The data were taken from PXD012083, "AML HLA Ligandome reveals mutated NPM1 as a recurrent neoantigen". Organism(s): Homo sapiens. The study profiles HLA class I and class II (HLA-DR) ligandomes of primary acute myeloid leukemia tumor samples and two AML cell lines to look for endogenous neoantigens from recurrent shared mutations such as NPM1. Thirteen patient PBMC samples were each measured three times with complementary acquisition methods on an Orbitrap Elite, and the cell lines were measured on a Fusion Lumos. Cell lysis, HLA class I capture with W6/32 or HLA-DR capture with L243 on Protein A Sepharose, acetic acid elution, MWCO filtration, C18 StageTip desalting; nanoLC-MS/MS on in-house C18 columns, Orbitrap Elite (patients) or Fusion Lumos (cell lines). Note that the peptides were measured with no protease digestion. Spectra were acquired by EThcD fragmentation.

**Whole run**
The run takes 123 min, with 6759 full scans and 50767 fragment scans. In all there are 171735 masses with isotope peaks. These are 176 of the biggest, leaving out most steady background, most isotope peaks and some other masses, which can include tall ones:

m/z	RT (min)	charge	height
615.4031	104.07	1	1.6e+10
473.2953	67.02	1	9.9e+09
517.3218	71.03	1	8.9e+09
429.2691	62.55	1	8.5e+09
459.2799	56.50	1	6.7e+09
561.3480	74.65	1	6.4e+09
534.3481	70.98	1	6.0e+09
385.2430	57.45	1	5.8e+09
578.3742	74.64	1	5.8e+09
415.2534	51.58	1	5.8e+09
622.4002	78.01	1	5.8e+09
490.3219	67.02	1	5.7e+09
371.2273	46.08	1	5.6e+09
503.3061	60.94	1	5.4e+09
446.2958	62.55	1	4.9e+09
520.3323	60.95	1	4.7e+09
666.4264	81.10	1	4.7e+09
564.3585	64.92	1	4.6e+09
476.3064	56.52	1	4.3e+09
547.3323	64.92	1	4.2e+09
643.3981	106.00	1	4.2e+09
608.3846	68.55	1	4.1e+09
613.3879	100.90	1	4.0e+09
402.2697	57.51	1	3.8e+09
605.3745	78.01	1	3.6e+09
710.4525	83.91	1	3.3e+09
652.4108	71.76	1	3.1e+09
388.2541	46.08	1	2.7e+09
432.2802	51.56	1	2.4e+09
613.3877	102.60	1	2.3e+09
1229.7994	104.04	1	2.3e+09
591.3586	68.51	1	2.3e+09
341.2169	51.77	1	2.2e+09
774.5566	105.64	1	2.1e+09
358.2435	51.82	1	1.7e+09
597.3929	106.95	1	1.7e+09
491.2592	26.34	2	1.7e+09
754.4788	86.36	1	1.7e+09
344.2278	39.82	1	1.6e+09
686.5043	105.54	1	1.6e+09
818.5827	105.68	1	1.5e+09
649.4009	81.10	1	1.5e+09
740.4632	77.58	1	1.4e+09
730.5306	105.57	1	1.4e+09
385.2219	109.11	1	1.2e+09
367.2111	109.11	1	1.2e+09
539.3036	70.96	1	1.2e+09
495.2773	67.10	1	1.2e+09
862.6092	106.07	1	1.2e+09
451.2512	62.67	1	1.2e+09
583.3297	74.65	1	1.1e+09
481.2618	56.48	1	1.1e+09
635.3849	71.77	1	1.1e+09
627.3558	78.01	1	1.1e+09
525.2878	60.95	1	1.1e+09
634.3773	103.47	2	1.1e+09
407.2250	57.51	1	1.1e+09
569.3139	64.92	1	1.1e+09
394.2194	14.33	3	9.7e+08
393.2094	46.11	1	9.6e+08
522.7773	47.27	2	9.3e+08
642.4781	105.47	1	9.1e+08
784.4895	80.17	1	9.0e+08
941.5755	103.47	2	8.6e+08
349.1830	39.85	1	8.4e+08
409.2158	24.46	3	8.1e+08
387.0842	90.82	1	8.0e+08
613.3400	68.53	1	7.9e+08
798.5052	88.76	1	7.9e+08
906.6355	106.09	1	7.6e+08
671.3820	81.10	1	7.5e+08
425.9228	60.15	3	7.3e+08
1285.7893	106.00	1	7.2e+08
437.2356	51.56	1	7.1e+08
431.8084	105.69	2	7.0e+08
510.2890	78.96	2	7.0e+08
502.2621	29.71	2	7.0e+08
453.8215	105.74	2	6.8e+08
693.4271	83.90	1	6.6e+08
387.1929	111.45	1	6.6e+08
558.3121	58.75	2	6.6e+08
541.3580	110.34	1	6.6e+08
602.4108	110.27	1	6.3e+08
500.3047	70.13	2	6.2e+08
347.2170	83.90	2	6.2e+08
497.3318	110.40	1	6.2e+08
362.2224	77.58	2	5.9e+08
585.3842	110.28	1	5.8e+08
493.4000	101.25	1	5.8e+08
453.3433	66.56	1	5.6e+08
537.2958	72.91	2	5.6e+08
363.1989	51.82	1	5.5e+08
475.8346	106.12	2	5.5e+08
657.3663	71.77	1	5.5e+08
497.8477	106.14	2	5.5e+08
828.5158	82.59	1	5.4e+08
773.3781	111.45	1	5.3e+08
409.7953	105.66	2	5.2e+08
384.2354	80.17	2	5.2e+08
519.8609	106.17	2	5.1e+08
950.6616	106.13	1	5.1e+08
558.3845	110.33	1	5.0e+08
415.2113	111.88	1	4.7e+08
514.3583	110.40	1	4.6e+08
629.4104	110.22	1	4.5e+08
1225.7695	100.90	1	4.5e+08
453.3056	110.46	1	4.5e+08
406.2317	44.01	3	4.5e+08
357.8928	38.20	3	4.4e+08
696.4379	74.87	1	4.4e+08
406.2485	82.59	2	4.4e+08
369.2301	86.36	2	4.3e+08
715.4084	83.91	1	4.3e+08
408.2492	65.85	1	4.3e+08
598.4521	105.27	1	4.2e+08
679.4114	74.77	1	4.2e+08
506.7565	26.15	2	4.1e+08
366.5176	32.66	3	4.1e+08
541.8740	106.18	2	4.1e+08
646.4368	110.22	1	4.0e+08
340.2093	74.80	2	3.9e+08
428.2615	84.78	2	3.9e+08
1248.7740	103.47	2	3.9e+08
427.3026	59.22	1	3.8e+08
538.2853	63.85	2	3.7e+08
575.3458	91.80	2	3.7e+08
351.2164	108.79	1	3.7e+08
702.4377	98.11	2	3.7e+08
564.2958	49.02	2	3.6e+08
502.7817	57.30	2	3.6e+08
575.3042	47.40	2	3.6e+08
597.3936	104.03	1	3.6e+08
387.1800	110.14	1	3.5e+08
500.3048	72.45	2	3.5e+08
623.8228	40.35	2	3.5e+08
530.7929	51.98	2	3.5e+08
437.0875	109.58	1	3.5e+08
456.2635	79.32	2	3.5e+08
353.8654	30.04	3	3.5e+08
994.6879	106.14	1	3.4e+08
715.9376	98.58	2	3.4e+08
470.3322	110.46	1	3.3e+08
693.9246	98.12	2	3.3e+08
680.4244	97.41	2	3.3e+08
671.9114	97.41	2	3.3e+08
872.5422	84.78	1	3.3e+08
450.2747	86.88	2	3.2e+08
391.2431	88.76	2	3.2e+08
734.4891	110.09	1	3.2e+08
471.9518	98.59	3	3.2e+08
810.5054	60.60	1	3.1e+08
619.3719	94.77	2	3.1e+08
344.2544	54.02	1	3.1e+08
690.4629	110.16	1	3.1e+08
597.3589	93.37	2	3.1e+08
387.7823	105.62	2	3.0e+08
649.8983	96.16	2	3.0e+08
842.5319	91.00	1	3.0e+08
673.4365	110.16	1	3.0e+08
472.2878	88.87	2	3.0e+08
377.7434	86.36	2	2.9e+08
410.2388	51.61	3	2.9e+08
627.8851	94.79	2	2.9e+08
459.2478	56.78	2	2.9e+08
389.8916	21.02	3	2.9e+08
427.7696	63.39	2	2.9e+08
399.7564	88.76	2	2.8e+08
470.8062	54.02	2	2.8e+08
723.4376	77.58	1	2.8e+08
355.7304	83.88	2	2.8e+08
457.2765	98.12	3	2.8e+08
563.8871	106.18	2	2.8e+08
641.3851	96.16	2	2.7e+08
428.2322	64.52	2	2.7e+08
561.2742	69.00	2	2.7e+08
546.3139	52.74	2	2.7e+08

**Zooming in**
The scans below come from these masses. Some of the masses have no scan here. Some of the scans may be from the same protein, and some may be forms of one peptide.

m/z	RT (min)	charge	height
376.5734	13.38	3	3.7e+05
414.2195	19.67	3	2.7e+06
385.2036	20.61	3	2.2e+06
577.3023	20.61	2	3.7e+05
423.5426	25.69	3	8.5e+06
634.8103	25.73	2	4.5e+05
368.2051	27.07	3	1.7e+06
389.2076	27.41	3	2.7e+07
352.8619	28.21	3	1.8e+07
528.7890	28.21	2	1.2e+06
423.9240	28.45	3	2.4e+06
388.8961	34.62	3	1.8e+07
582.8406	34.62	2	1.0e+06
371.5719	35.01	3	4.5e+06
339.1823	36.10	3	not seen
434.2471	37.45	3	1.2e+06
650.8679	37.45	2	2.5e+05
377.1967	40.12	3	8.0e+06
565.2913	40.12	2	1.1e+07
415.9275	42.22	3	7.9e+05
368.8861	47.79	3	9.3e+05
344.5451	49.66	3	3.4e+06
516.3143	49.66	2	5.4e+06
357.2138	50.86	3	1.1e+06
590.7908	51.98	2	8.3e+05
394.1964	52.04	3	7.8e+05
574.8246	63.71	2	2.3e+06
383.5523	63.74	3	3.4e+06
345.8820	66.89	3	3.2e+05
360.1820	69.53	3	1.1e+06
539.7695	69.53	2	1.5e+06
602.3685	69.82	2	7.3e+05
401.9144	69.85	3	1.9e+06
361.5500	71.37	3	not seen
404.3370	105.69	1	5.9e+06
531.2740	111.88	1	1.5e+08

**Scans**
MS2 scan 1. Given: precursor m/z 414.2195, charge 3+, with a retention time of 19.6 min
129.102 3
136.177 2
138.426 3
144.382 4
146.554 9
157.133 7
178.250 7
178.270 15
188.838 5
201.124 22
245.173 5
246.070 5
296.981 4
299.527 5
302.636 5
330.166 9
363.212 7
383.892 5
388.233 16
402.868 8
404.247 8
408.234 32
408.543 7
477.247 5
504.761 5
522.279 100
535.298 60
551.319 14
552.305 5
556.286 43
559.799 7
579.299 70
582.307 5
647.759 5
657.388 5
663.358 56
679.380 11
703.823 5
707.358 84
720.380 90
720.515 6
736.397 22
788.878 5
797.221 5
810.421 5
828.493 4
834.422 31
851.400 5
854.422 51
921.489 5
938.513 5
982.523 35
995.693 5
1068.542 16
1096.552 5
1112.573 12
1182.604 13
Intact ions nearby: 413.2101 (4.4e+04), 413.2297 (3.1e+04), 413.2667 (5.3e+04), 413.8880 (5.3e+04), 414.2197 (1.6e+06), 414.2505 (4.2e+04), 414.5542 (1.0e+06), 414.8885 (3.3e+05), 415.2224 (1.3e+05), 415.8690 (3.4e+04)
Fragment assignments: 129.10 y1-H2O+ | 245.17 c2+ | 363.21 a3+ | 388.23 z3+ | 404.25 y3+ | 408.23 c3+ | 408.54 precursor-NH3+++ | 522.28 c4+ | 535.30 z4+ | 551.32 y4+ | 556.29 c9++ | 579.30 c5+ | 663.36 z5+ | 679.38 y5+ | 707.36 c6+ | 720.38 z6+ | 736.40 y6+ | 834.42 z7+ | 854.42 c7+ | 982.52 c8+
Peptide call: RAYNGQFKEK [confident, 99%]
Source protein: Phospholipid-transporting ATPase IK (ATP8B3, O60423)

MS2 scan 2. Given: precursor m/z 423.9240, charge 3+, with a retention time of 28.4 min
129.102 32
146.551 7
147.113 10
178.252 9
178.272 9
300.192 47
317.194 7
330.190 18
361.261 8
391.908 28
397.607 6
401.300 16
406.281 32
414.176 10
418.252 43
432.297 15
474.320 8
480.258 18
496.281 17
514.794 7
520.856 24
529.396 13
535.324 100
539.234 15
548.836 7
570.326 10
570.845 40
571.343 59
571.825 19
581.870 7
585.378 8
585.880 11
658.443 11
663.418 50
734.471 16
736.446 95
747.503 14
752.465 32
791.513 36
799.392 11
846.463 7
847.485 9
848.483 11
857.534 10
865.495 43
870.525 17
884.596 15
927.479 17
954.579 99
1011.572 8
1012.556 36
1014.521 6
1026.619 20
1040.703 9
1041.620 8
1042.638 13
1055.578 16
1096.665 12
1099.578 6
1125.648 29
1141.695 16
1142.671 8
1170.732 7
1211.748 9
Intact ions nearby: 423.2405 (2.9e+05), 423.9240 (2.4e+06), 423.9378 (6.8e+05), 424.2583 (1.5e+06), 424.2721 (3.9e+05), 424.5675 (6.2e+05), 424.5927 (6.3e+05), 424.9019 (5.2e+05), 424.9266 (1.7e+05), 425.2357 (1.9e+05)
Fragment assignments: 129.10 y1-H2O+ | 147.11 y1+ | 317.19 z3+ | 361.26 a3+ | 406.28 c3+ | 418.25 precursor-NH3+++ | 480.26 z4+ | 496.28 y4+ | 514.79 y8++ | 535.32 c4+ | 570.85 c9++ | 571.34 y9++ | 663.42 c5+ | 736.45 z6+ | 752.47 y6+ | 791.51 c6+ | 865.50 z7+ | 954.58 c7+ | 1012.56 z8+ | 1041.62 c8+ | 1125.65 z9+
Peptide call: KLFEKKYSVK [confident, 99%]
Source protein: TATA box-binding protein-associated factor RNA polymerase I subunit B (TAF1B, Q53T94)

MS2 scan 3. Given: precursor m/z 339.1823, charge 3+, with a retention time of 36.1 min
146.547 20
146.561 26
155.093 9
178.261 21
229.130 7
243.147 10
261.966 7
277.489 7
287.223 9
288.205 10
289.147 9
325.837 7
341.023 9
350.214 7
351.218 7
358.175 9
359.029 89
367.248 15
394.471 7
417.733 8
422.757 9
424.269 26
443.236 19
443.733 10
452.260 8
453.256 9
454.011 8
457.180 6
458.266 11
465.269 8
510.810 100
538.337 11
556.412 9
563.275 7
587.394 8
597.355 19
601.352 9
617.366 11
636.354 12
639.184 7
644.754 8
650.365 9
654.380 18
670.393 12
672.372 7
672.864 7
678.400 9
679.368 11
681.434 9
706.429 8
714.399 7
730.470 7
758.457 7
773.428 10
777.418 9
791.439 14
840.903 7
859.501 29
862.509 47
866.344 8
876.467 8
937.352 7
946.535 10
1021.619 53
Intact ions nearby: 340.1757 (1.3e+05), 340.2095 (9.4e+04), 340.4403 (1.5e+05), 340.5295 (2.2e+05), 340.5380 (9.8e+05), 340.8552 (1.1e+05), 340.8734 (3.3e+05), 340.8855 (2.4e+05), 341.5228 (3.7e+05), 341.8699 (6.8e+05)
Fragment assignments: none
Peptide call: unknown

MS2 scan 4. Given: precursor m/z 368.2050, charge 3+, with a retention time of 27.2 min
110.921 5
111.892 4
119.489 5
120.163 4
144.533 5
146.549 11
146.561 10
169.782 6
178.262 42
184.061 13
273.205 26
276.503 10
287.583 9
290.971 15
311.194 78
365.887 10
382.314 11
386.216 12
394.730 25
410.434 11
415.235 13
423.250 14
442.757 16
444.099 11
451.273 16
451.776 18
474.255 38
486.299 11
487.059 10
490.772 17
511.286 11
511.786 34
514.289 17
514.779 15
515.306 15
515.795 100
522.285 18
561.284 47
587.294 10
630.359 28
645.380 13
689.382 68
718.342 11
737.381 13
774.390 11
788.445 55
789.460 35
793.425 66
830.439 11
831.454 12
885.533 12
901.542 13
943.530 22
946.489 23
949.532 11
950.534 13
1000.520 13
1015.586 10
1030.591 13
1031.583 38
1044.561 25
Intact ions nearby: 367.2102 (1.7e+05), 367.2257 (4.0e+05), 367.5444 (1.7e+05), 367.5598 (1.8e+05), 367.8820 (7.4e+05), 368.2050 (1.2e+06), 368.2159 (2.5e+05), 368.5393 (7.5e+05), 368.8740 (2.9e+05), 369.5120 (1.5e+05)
Fragment assignments: 311.19 c2+ | 386.22 b6++ | 394.73 c6++ | 415.24 z4+ | 442.76 b7++ | 451.27 c7++ | 451.78 c7++ 13C | 474.26 c3+ | 515.80 c8++ | 561.28 c4+ | 630.36 z6+ | 689.38 c5+ | 788.45 c6+ | 793.43 z7+ | 901.54 c7+ | 949.53 z8+ | 950.53 z8+H+ | 1030.59 c8+
Peptide call: HRYSKVLEA [confident, 99%]
Source protein: Membrane-bound transcription factor site-1 protease (MBTPS1, Q14703)

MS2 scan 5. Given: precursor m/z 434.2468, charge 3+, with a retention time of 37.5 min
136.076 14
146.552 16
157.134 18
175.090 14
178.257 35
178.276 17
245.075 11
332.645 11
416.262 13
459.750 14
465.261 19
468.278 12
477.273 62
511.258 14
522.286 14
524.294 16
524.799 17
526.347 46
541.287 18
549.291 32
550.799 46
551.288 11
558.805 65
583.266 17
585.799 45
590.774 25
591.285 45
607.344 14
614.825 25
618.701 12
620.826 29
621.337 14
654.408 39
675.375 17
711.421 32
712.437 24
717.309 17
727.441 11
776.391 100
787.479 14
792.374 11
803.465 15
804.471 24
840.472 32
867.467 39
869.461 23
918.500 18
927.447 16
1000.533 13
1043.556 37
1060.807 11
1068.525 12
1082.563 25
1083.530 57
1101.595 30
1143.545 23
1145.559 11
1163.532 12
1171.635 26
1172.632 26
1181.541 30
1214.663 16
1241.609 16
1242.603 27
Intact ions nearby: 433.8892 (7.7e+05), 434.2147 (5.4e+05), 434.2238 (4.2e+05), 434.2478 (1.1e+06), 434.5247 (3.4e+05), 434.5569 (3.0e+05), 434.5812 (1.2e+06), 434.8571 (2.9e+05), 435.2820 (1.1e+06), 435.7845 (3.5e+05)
Fragment assignments: 136.08 imm Y | 157.13 a2+ | 468.28 y9-H2O++ | 477.27 y9++ | 526.35 z5+ | 550.80 z10++ | 558.81 y10++ | 607.34 z11++ | 654.41 z6+ | 711.42 z7+ | 712.44 z7+H+ | 727.44 y7+ | 776.39 c7+ | 840.47 z8+ | 927.45 b9+ | 1043.56 c10+ | 1101.60 z10+H+ | 1171.64 c11+ | 1172.63 c11+ 13C
Peptide call: ALYPEGQAPVKK [confident, 99%]
Source protein: Transgelin-2 (TAGLN2, P37802)

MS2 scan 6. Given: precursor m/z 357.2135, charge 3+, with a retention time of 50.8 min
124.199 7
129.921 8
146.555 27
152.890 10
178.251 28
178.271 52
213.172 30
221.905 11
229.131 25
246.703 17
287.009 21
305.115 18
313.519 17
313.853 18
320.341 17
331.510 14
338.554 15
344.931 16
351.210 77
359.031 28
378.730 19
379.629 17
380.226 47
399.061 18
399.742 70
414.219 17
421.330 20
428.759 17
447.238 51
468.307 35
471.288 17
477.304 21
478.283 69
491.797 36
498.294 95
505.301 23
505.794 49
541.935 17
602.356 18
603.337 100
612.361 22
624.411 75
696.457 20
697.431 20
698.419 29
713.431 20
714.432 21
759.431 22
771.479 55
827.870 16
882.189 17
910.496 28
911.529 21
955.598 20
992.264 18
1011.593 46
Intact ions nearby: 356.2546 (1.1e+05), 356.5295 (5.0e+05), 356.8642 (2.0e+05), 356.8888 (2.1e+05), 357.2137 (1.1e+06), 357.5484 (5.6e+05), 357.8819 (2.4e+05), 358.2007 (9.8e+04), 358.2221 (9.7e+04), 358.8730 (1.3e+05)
Fragment assignments: 351.21 precursor-H2O+++ | 380.23 c6++ | 447.24 c4+ | 468.31 z4+ | 471.29 y8++ | 478.28 c8++ | 603.34 c5+ | 624.41 z5+ | 759.43 c6+ | 771.48 z6+
Peptide call: QPGFRRVPL [confident, 99%]
Source protein: Adenine nucleotide translocase lysine N-methyltransferase (ANTKMT, Q9BQD7)

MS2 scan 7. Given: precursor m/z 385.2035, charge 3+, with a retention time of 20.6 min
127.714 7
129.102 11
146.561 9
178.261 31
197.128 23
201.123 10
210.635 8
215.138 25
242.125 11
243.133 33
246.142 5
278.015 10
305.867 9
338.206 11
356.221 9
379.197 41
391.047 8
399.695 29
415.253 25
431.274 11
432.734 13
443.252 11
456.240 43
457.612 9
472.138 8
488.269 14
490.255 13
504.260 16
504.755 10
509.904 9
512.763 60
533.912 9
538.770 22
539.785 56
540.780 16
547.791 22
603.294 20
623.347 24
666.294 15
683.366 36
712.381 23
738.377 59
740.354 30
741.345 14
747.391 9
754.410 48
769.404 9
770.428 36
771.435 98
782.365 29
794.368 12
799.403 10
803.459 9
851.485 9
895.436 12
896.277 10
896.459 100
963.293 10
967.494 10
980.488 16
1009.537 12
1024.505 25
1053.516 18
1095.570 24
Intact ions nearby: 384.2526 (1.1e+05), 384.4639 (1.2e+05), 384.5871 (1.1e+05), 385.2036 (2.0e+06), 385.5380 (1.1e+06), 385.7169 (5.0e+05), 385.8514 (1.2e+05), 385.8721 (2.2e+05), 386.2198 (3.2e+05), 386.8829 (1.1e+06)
Fragment assignments: 129.10 y1-H2O+ | 215.14 a2+ | 243.13 b2+ | 338.21 b3-H2O+ | 356.22 b3+ | 379.20 precursor-H2O+++ | 399.70 y7++ | 415.25 z4+ | 431.27 y4+ | 456.24 y8++ | 488.27 c4+ | 504.26 y9-NH3++ | 512.76 c9++ | 603.29 c5+ | 683.37 y6+ | 740.35 c6+ | 782.37 z7+ | 895.44 z8+ | 896.46 c7+ | 967.49 c8+ | 1009.54 z9+H+ | 1024.51 c9+
Peptide call: EIIDDHRAGK [confident, 99%]
Source protein: Small ribosomal subunit protein uS8 (RPS15A, P62244)

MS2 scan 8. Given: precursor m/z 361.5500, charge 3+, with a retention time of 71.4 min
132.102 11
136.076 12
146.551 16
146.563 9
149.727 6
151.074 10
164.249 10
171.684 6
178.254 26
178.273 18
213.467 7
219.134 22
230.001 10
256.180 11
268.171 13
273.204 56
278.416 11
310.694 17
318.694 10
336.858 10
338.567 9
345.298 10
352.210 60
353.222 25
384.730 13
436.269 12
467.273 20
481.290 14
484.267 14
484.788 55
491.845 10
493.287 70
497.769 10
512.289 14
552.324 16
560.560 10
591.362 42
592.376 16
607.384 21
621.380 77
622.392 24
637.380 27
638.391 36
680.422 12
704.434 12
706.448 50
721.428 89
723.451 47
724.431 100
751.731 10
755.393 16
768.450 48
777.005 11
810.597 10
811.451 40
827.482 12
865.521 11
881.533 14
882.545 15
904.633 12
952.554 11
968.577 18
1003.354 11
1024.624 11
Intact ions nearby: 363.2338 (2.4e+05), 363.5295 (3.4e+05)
Fragment assignments: 132.10 y1+ | 136.08 imm Y | 219.13 y2+ | 256.18 b2+ | 273.20 c2+ | 384.73 c6++ | 436.27 c3+ | 467.27 b8-H2O++ | 484.79 c8++ | 493.29 c4+ | 591.36 z5+ | 607.38 y5+ | 621.38 c5+ | 768.45 c6+ | 811.45 z7+ | 827.48 y7+ | 881.53 c7+ | 968.58 c8+
Peptide call: VRYGKFLSL [confident, 99%]
Source protein: Protein broad-minded (TBC1D32, Q96NH3)

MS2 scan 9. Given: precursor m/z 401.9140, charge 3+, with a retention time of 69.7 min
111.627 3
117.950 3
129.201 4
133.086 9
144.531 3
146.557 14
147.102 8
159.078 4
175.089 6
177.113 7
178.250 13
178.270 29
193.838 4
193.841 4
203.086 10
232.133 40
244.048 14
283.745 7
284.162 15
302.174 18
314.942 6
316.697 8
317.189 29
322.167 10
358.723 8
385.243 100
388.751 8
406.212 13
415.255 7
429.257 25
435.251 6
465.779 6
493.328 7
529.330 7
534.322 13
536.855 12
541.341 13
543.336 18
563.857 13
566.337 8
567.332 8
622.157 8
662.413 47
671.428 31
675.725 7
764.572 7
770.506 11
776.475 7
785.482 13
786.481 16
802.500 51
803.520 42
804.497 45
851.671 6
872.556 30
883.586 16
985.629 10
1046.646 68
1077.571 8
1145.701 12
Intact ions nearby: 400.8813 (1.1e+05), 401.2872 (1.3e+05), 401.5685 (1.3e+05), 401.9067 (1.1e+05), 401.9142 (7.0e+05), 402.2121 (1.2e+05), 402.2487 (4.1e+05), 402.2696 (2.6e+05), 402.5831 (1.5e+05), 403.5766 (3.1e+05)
Fragment assignments: 175.09 a2+ | 203.09 b2+ | 322.17 z2+ | 429.26 b4+ | 435.25 z3+ | 493.33 z8++ | 534.32 z4+ | 536.86 y9++ | 543.34 c5+ | 662.41 z5+ | 671.43 c6+ | 770.51 c7+ | 872.56 z7+ | 883.59 c8+ | 985.63 z8+ | 1046.65 c9+
Peptide call: MAILPKVIYR [confident, 99%]
Source protein: LINE-1 retrotransposable element ORF2 protein (O00370)

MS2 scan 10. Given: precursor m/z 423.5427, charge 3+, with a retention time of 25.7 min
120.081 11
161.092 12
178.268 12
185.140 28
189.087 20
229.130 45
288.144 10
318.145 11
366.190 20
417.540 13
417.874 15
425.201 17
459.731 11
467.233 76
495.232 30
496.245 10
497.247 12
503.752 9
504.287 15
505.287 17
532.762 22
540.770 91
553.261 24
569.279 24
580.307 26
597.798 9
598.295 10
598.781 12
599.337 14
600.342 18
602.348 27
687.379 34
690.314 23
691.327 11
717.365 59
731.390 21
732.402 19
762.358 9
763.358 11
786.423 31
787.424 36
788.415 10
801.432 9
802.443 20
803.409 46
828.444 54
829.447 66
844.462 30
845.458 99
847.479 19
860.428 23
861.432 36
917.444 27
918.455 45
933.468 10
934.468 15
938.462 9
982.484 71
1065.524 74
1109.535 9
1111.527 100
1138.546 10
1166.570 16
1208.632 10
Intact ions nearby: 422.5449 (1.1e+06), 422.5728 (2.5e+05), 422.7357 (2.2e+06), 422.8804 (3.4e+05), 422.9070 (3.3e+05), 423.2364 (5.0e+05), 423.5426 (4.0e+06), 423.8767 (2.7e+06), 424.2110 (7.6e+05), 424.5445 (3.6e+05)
Fragment assignments: 120.08 imm F | 161.09 a2+ | 189.09 b2+ | 288.14 z2+ | 318.15 b3-H2O+ | 417.54 precursor-H2O+++ | 417.87 precursor-NH3+++ | 425.20 z3+ | 467.23 c5+ | 532.76 z9++ | 540.77 y9++ | 553.26 z4+ | 569.28 y4+ | 580.31 c6+ | 690.31 z5+ | 691.33 z5+H+ | 717.37 c7+ | 803.41 z6+ | 860.43 z7+ | 861.43 z7+H+ | 917.44 z8+ | 918.46 z8+H+ | 933.47 y8+ | 982.48 c9+ | 1065.52 z9+H+ | 1111.53 c10+ | 1166.57 z10+H+
Peptide call: STFGGLHQHER [confident, 99%]
Source protein: Transcription factor E2-alpha (TCF3, P15923)

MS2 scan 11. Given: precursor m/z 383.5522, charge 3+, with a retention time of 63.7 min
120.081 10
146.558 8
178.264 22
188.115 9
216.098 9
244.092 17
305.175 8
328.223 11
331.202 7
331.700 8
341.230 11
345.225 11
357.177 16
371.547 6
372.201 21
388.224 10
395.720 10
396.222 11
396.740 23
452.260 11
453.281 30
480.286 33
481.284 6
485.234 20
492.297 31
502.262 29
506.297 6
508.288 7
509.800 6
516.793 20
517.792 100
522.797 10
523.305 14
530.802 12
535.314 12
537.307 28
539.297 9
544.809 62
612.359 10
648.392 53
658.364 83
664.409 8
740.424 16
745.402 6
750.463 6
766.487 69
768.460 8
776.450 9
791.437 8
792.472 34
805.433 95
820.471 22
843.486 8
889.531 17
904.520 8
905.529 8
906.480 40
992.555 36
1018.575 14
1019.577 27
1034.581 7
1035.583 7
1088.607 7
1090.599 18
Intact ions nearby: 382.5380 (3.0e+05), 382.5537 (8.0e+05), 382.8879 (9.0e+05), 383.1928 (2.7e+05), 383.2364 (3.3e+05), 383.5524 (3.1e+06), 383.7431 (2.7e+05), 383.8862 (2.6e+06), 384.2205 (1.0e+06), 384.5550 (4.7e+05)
Fragment assignments: 120.08 imm F | 216.10 a2+ | 244.09 b2+ | 345.23 z3+ | 357.18 b3+ | 388.22 y6-NH3++ | 396.74 y6++ | 453.28 y7++ | 485.23 b4+ | 492.30 z4+ | 502.26 c4+ | 509.80 z8++ | 517.79 c8++ | 648.39 z5+ | 658.36 c5+ | 664.41 y5+ | 776.45 z6+ | 792.47 y6+ | 805.43 c6+ | 889.53 z7+ | 906.48 c7+ | 1018.58 z8+
Peptide call: NELQRFTKL [confident, 99%]
Source protein: PH domain leucine-rich repeat-containing protein phosphatase 1 (PHLPP1, O60346)

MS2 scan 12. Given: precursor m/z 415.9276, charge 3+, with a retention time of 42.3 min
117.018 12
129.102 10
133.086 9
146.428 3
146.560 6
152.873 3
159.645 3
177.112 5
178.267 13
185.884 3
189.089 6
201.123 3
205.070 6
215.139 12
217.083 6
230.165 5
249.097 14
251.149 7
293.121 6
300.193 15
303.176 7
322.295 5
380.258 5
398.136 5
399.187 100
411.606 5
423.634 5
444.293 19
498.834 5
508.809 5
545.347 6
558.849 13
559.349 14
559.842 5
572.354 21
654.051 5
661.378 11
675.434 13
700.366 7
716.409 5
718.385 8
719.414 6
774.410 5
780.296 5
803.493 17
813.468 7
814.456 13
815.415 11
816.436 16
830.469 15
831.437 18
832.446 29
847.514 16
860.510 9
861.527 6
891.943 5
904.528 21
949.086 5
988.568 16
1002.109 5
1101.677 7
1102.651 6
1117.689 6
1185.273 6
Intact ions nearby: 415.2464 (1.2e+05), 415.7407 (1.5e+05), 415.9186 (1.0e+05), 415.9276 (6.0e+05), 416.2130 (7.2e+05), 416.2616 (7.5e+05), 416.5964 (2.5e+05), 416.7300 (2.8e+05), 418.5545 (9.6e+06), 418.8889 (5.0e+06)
Fragment assignments: 129.10 y1-H2O+ | 177.11 b3-NH3++ | 230.17 z2+ | 444.29 c4+ | 558.85 c10++ | 559.35 y10++ | 572.35 c5+ | 675.43 z6+ | 719.41 c6+ | 803.49 z7+ | 813.47 b7-NH3+ | 847.51 c7+ | 860.51 z8+ | 861.53 z8+H+ | 904.53 c8+ | 988.57 z9+ | 1117.69 y10+
Peptide call: KLQGQFKGLVK [confident, 99%]
Source protein: RRP12-like protein (RRP12, Q5JTH9)

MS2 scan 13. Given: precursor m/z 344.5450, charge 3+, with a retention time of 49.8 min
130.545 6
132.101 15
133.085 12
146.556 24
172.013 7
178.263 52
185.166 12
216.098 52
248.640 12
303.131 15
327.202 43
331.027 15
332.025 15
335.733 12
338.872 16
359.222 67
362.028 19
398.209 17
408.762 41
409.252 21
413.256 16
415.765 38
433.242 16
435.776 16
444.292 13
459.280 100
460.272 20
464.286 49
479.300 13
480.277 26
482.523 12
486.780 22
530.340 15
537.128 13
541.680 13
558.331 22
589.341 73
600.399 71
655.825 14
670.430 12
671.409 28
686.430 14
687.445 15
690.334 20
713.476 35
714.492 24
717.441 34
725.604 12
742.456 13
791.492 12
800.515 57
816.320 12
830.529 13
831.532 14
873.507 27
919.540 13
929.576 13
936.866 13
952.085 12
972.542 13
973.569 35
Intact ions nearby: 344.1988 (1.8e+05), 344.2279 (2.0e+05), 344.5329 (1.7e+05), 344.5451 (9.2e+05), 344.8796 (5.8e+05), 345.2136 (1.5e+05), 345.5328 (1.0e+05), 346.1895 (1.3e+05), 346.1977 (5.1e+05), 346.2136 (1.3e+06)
Fragment assignments: 132.10 y1+ | 216.10 b2+ | 303.13 b3+ | 338.87 precursor-NH3+++ | 359.22 c6++ | 398.21 b4-H2O+ | 408.76 y7++ | 415.77 c7++ | 433.24 c4+ | 444.29 z4+ | 459.28 c8++ | 464.29 y8-NH3++ | 589.34 c5+ | 600.40 z5+ | 713.48 z6+ | 714.49 z6+H+ | 717.44 c6+ | 800.52 z7+ | 830.53 c7+ | 831.53 c7+ 13C | 929.58 z8+H+
Peptide call: SQSLRKLSL [confident, 99%]
Source protein: NACHT, LRR and PYD domains-containing protein 3 (NLRP3, Q96P20)

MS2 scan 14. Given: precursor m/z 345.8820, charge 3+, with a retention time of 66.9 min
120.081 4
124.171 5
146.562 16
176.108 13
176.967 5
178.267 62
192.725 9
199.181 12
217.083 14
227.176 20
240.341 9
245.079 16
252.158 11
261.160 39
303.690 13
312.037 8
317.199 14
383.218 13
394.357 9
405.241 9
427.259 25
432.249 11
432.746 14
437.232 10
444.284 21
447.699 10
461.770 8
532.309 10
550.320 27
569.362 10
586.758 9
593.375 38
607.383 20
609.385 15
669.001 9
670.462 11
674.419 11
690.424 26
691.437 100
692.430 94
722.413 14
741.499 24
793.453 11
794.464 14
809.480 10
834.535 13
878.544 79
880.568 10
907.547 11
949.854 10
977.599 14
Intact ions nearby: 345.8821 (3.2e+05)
Fragment assignments: 199.18 a2+ | 227.18 b2+ | 383.22 y3+ | 405.24 y7++ | 427.26 b4+ | 444.28 c4+ | 461.77 y8++ | 593.38 z5+ | 609.39 y5+ | 670.46 c6+ | 722.41 z6+ | 741.50 c7+ | 793.45 z7+ | 794.46 z7+H+ | 809.48 y7+ | 878.54 c8+ | 907.55 z8+H+
Peptide call: ILAELLAHR [confident, 99%]
Source protein: Cyclin-dependent kinase 10 (CDK10, Q15131)

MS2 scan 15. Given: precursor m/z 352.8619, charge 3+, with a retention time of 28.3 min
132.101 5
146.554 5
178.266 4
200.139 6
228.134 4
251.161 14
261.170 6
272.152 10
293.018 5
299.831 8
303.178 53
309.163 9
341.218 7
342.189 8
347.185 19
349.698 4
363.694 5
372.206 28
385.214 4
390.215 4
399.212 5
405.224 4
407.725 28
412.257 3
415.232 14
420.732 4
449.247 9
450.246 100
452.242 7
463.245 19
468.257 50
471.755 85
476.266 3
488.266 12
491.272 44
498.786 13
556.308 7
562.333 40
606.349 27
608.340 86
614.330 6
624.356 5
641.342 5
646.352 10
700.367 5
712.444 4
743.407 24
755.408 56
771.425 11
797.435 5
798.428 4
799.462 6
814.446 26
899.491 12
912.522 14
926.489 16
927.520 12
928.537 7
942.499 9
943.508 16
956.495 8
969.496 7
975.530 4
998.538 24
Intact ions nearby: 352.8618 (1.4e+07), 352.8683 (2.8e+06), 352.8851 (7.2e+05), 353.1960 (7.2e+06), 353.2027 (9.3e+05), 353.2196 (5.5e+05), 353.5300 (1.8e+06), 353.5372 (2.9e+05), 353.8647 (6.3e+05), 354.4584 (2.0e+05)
Fragment assignments: 132.10 y1+ | 303.18 c2+ | 347.19 precursor-NH3+++ | 363.69 b5++ | 372.21 c5++ | 399.21 b6++ | 405.22 a3+ | 407.73 c6++ | 450.25 c3+ | 452.24 z4+ | 463.25 b7++ | 468.26 y4+ | 471.76 c7++ | 606.35 c4+ | 608.34 z5+ | 624.36 y5+ | 743.41 c5+ | 755.41 z6+ | 771.43 y6+ | 814.45 c6+ | 912.52 z7+H+ | 927.52 y7+ | 942.50 c7+
Peptide call: ERFRHAQL [confident, 99%]
Source protein: N-acylglucosamine 2-epimerase (RENBP, P51606)

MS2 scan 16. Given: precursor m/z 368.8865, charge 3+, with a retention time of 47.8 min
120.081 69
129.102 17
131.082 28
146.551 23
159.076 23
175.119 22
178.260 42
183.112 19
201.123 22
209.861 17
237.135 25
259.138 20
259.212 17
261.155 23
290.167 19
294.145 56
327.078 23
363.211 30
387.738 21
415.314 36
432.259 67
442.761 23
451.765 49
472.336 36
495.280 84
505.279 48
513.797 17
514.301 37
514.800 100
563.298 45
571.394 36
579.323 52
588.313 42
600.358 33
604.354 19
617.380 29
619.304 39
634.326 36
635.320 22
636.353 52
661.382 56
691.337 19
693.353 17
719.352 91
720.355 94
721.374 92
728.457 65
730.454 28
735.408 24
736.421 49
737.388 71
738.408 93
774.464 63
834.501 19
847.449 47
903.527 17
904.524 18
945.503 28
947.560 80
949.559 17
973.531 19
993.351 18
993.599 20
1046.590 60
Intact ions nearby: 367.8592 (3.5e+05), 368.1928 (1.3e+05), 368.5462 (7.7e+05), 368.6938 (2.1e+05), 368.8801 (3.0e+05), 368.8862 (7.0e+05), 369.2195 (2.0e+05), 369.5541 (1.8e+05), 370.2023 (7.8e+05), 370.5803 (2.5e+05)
Fragment assignments: none
Peptide call: no peptide assigned

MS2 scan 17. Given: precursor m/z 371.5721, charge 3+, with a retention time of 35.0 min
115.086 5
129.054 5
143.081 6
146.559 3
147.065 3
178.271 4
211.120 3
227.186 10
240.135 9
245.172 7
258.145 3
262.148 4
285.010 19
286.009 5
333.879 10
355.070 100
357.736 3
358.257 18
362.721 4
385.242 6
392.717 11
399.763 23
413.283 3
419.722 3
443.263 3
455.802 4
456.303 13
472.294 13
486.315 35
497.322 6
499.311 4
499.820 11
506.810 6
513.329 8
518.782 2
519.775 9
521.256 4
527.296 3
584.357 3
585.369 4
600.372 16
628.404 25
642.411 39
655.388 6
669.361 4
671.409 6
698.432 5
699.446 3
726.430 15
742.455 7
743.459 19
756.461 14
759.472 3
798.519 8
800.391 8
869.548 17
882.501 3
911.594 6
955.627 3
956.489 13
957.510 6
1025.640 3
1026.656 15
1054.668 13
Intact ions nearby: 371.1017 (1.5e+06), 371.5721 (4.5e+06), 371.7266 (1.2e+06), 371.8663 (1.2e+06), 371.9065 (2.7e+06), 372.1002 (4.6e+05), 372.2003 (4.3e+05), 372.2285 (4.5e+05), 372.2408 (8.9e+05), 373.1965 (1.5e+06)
Fragment assignments: 211.12 b2-NH3+ | 245.17 c2+ | 358.26 c3+ | 399.76 c6++ | 456.30 c7++ | 472.29 z4+ | 486.32 c4+ | 499.82 c8++ | 513.33 z8++ | 628.40 z5+ | 642.41 c5+ | 756.46 z6+ | 798.52 c6+ | 869.55 z7+ | 911.59 c7+ | 1025.64 z8+ | 1026.66 z8+H+
Peptide call: ARIQRRISI [confident, 99%]
Source protein: SWI/SNF-related matrix-associated actin-dependent regulator of chromatin subfamily A member 5 (SMARCA5, O60264) (or a close relative)

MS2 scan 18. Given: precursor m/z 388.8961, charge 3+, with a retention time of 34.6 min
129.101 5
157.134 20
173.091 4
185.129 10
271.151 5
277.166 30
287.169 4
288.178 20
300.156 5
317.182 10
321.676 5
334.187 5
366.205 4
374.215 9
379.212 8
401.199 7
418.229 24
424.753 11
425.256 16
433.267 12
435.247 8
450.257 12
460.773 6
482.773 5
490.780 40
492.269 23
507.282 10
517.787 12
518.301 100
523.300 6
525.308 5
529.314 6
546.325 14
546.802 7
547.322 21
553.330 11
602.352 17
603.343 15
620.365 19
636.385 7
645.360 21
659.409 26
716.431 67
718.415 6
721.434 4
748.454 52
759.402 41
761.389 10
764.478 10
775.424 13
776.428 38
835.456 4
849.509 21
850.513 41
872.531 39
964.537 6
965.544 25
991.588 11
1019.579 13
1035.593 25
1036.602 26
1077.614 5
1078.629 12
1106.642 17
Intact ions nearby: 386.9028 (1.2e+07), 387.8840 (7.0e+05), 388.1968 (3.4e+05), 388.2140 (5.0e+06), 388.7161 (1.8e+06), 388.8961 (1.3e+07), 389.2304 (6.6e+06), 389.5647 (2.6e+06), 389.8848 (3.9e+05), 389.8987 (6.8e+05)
Fragment assignments: 129.10 y1-H2O+ | 157.13 a2+ | 185.13 b2+ | 300.16 b3+ | 317.18 c3+ | 401.20 b4+ | 418.23 c4+ | 424.75 y7-NH3++ | 425.26 z7++ | 433.27 y7++ | 450.26 z3+ | 482.77 z8++ | 490.78 y8++ | 507.28 z4+ | 518.30 c9++ | 523.30 y4+ | 546.33 c5+ | 547.32 y9++ | 620.37 z5+ | 636.39 y5+ | 659.41 c6+ | 716.43 c7+ | 748.45 z6+ | 764.48 y6+ | 849.51 z7+ | 850.51 z7+H+ | 872.53 c8+ | 964.54 z8+ | 965.54 z8+H+ | 1035.59 c9+ | 1036.60 c9+ 13C | 1077.61 z9+ | 1078.63 z9+H+
Peptide call: ALDTKIGRYK [confident, 99%]
Source protein: SWI/SNF-related matrix-associated actin-dependent regulator of chromatin subfamily A member 5 (SMARCA5, O60264)

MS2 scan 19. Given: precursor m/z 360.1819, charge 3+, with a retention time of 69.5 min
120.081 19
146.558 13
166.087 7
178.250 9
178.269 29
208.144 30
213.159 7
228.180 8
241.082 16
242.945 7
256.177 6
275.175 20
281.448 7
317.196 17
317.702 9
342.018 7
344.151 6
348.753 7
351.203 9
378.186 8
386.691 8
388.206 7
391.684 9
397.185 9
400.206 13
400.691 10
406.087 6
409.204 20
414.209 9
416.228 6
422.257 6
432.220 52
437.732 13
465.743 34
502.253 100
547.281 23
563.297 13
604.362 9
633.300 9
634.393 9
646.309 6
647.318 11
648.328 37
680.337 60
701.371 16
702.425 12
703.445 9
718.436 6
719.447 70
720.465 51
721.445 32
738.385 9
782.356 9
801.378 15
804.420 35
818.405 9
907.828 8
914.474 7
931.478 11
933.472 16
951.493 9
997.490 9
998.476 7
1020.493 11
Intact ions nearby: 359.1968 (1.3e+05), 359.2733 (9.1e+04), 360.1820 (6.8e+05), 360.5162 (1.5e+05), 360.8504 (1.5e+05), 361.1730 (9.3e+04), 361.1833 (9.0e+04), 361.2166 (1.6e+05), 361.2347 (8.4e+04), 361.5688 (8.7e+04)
Fragment assignments: 120.08 imm F | 166.09 y1+ | 241.08 b2-H2O+ | 391.68 b6-H2O++ | 397.19 b3-H2O+ | 400.21 z3+ | 400.69 b6++ | 409.20 c6++ | 416.23 y3+ | 432.22 c3+ | 465.74 c7++ | 547.28 z4+ | 563.30 y4+ | 648.33 z5+ | 680.34 c5+ | 782.36 b6-H2O+ | 804.42 z6+ | 931.48 y7-H2O+ | 933.47 z7+
Peptide call: EERTFHIF [confident, 99%]
Source protein: Myosin-9 (MYH9, P35579)

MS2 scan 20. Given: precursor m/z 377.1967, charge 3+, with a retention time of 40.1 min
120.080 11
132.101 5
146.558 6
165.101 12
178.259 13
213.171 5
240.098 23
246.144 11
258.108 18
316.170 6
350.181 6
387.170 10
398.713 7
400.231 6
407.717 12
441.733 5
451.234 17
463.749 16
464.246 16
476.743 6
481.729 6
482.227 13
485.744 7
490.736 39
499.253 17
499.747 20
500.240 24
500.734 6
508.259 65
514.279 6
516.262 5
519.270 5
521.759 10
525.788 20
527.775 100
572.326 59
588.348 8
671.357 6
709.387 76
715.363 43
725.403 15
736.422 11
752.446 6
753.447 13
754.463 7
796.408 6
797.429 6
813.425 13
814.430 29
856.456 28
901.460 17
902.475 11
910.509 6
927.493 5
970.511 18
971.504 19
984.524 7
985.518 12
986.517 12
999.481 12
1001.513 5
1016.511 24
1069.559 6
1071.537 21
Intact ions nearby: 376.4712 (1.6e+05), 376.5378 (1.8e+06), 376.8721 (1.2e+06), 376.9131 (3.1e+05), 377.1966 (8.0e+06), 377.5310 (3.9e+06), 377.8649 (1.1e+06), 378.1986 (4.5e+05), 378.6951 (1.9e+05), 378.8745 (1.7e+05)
Fragment assignments: 120.08 imm F | 132.10 y1+ | 240.10 b2-H2O+ | 246.14 y2+ | 258.11 b2+ | 387.17 b3-H2O+ | 407.72 c6++ | 451.23 c7++ | 490.74 b8-H2O++ | 499.75 b8++ | 508.26 c8++ | 572.33 z5+ | 588.35 y5+ | 709.39 z6+ | 715.36 c5+ | 725.40 y6+ | 813.43 c6-H+ | 814.43 c6+ | 856.46 z7+ | 901.46 c7+ | 984.52 z8+ | 985.52 z8+H+ | 986.52 z8+H+ 13C
Peptide call: EQFHRVSNL [confident, 99%]
Source protein: Phospholipid-transporting ATPase IK (ATP8B3, O60423)

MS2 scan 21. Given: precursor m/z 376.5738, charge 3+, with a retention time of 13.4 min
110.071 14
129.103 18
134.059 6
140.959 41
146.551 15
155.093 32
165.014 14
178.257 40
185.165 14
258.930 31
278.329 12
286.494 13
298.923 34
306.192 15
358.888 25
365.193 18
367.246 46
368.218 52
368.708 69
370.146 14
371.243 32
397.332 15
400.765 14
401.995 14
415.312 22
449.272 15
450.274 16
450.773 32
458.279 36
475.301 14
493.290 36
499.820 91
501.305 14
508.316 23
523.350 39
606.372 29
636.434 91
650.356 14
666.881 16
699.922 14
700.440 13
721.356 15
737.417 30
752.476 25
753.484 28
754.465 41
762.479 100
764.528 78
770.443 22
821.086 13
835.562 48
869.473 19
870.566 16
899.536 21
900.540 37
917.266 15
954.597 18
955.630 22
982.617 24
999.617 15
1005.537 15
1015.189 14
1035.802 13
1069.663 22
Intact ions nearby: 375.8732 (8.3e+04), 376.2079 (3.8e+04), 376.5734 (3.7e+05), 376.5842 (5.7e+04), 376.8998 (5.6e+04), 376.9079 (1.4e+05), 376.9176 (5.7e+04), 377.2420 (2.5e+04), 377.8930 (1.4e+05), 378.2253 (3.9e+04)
Fragment assignments: 110.07 imm H | 129.10 y1-H2O+ | 185.17 a2+ | 365.19 z3+ | 367.25 c3+ | 400.77 b7-H2O++ | 450.27 z7++ | 458.28 y7++ | 493.29 z4+ | 499.82 c8++ | 523.35 c4+ | 606.37 z5+ | 636.43 c5+ | 762.48 z6+ | 764.53 c6+ | 835.56 c7+ | 899.54 z7+ | 900.54 z7+H+ | 999.62 z8+H+
Peptide call: IVHRIKAYK [confident, 99%]
Source protein: Testis-expressed protein 30 (TEX30, Q5JUR7)

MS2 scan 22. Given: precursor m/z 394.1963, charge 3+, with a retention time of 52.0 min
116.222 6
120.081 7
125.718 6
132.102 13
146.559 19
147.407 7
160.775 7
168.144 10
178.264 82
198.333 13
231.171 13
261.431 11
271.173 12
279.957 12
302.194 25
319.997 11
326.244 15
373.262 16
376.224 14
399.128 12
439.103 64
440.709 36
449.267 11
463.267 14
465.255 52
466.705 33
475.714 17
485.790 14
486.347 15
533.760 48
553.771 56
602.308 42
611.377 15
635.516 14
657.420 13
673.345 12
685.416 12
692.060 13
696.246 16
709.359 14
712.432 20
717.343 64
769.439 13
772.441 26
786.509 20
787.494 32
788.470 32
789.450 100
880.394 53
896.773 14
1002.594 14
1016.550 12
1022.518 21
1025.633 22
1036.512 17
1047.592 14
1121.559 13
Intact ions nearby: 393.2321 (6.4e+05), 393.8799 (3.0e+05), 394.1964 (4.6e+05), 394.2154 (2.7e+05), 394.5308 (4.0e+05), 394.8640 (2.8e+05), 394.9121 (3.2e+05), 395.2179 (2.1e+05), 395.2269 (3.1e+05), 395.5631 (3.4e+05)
Fragment assignments: 132.10 y1+ | 231.17 y2+ | 302.19 c2+ | 440.71 c6++ | 465.26 c3+ | 466.71 b7-H2O++ | 475.71 b7++ | 533.76 c8++ | 602.31 z5+ | 717.34 c5+ | 880.39 c6+ | 1036.51 z8+
Peptide call: QRYDHYSVL [confident, 99%]
Source protein: Hexosaminidase D (HEXD, Q8WVB3)

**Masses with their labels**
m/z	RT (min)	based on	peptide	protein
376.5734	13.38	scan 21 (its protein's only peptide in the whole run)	IVHRIKAYK	TEX30 (rests on one peptide)
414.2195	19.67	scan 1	RAYNGQFKEK	ATP8B3
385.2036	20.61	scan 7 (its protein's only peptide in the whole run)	EIIDDHRAGK	RPS15A (rests on one peptide)
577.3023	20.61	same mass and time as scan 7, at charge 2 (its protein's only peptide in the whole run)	EIIDDHRAGK	RPS15A (rests on one peptide)
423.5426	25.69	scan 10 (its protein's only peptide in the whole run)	STFGGLHQHER	TCF3 (rests on one peptide)
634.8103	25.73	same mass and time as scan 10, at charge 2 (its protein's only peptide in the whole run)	STFGGLHQHER	TCF3 (rests on one peptide)
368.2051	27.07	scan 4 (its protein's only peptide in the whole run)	HRYSKVLEA	MBTPS1 (rests on one peptide)
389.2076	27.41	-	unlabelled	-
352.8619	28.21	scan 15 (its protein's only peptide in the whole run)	ERFRHAQL	RENBP (rests on one peptide)
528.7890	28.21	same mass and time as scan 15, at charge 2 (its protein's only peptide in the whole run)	ERFRHAQL	RENBP (rests on one peptide)
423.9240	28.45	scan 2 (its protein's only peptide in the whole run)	KLFEKKYSVK	TAF1B (rests on one peptide)
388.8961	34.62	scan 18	ALDTKIGRYK	SMARCA5
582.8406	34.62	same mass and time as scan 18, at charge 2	ALDTKIGRYK	SMARCA5
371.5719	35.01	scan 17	ARIQRRISI	SMARCA5 (or a close relative)
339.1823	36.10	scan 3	unlabelled	-
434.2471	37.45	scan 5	ALYPEGQAPVKK	TAGLN2
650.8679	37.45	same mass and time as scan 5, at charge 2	ALYPEGQAPVKK	TAGLN2
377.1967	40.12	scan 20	EQFHRVSNL	ATP8B3
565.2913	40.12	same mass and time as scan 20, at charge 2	EQFHRVSNL	ATP8B3
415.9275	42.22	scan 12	KLQGQFKGLVK	RRP12
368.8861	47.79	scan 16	unlabelled	-
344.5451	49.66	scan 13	SQSLRKLSL	NLRP3
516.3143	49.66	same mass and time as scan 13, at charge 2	SQSLRKLSL	NLRP3
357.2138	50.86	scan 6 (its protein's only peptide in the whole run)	QPGFRRVPL	ANTKMT (rests on one peptide)
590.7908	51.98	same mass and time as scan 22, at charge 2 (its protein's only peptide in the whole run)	QRYDHYSVL	HEXD (rests on one peptide)
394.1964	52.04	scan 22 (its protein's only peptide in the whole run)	QRYDHYSVL	HEXD (rests on one peptide)
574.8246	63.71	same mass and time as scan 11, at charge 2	NELQRFTKL	PHLPP1
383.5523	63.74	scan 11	NELQRFTKL	PHLPP1
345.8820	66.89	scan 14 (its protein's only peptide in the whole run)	ILAELLAHR	CDK10 (rests on one peptide)
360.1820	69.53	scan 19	EERTFHIF	MYH9
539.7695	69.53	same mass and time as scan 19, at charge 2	EERTFHIF	MYH9
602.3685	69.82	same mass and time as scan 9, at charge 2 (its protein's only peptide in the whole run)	MAILPKVIYR	LINE-1 retrotransposable element ORF2 protein (O00370) (rests on one peptide)
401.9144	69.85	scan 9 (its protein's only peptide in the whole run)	MAILPKVIYR	LINE-1 retrotransposable element ORF2 protein (O00370) (rests on one peptide)
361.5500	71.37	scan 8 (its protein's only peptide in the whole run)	VRYGKFLSL	TBC1D32 (rests on one peptide)
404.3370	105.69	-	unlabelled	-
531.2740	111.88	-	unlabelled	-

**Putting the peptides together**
- Scans 1 and 20: 2 peptides of Phospholipid-transporting ATPase IK (ATP8B3, O60423). These scans cover residues 114-123 and 155-163 of its 1300 residues.
- Scans 17 and 18: 2 peptides of SWI/SNF-related matrix-associated actin-dependent regulator of chromatin subfamily A member 5 (SMARCA5, O60264). These scans cover residues 909-917 and 920-929 of its 1052 residues. 1 of the peptides could also come from a close relative.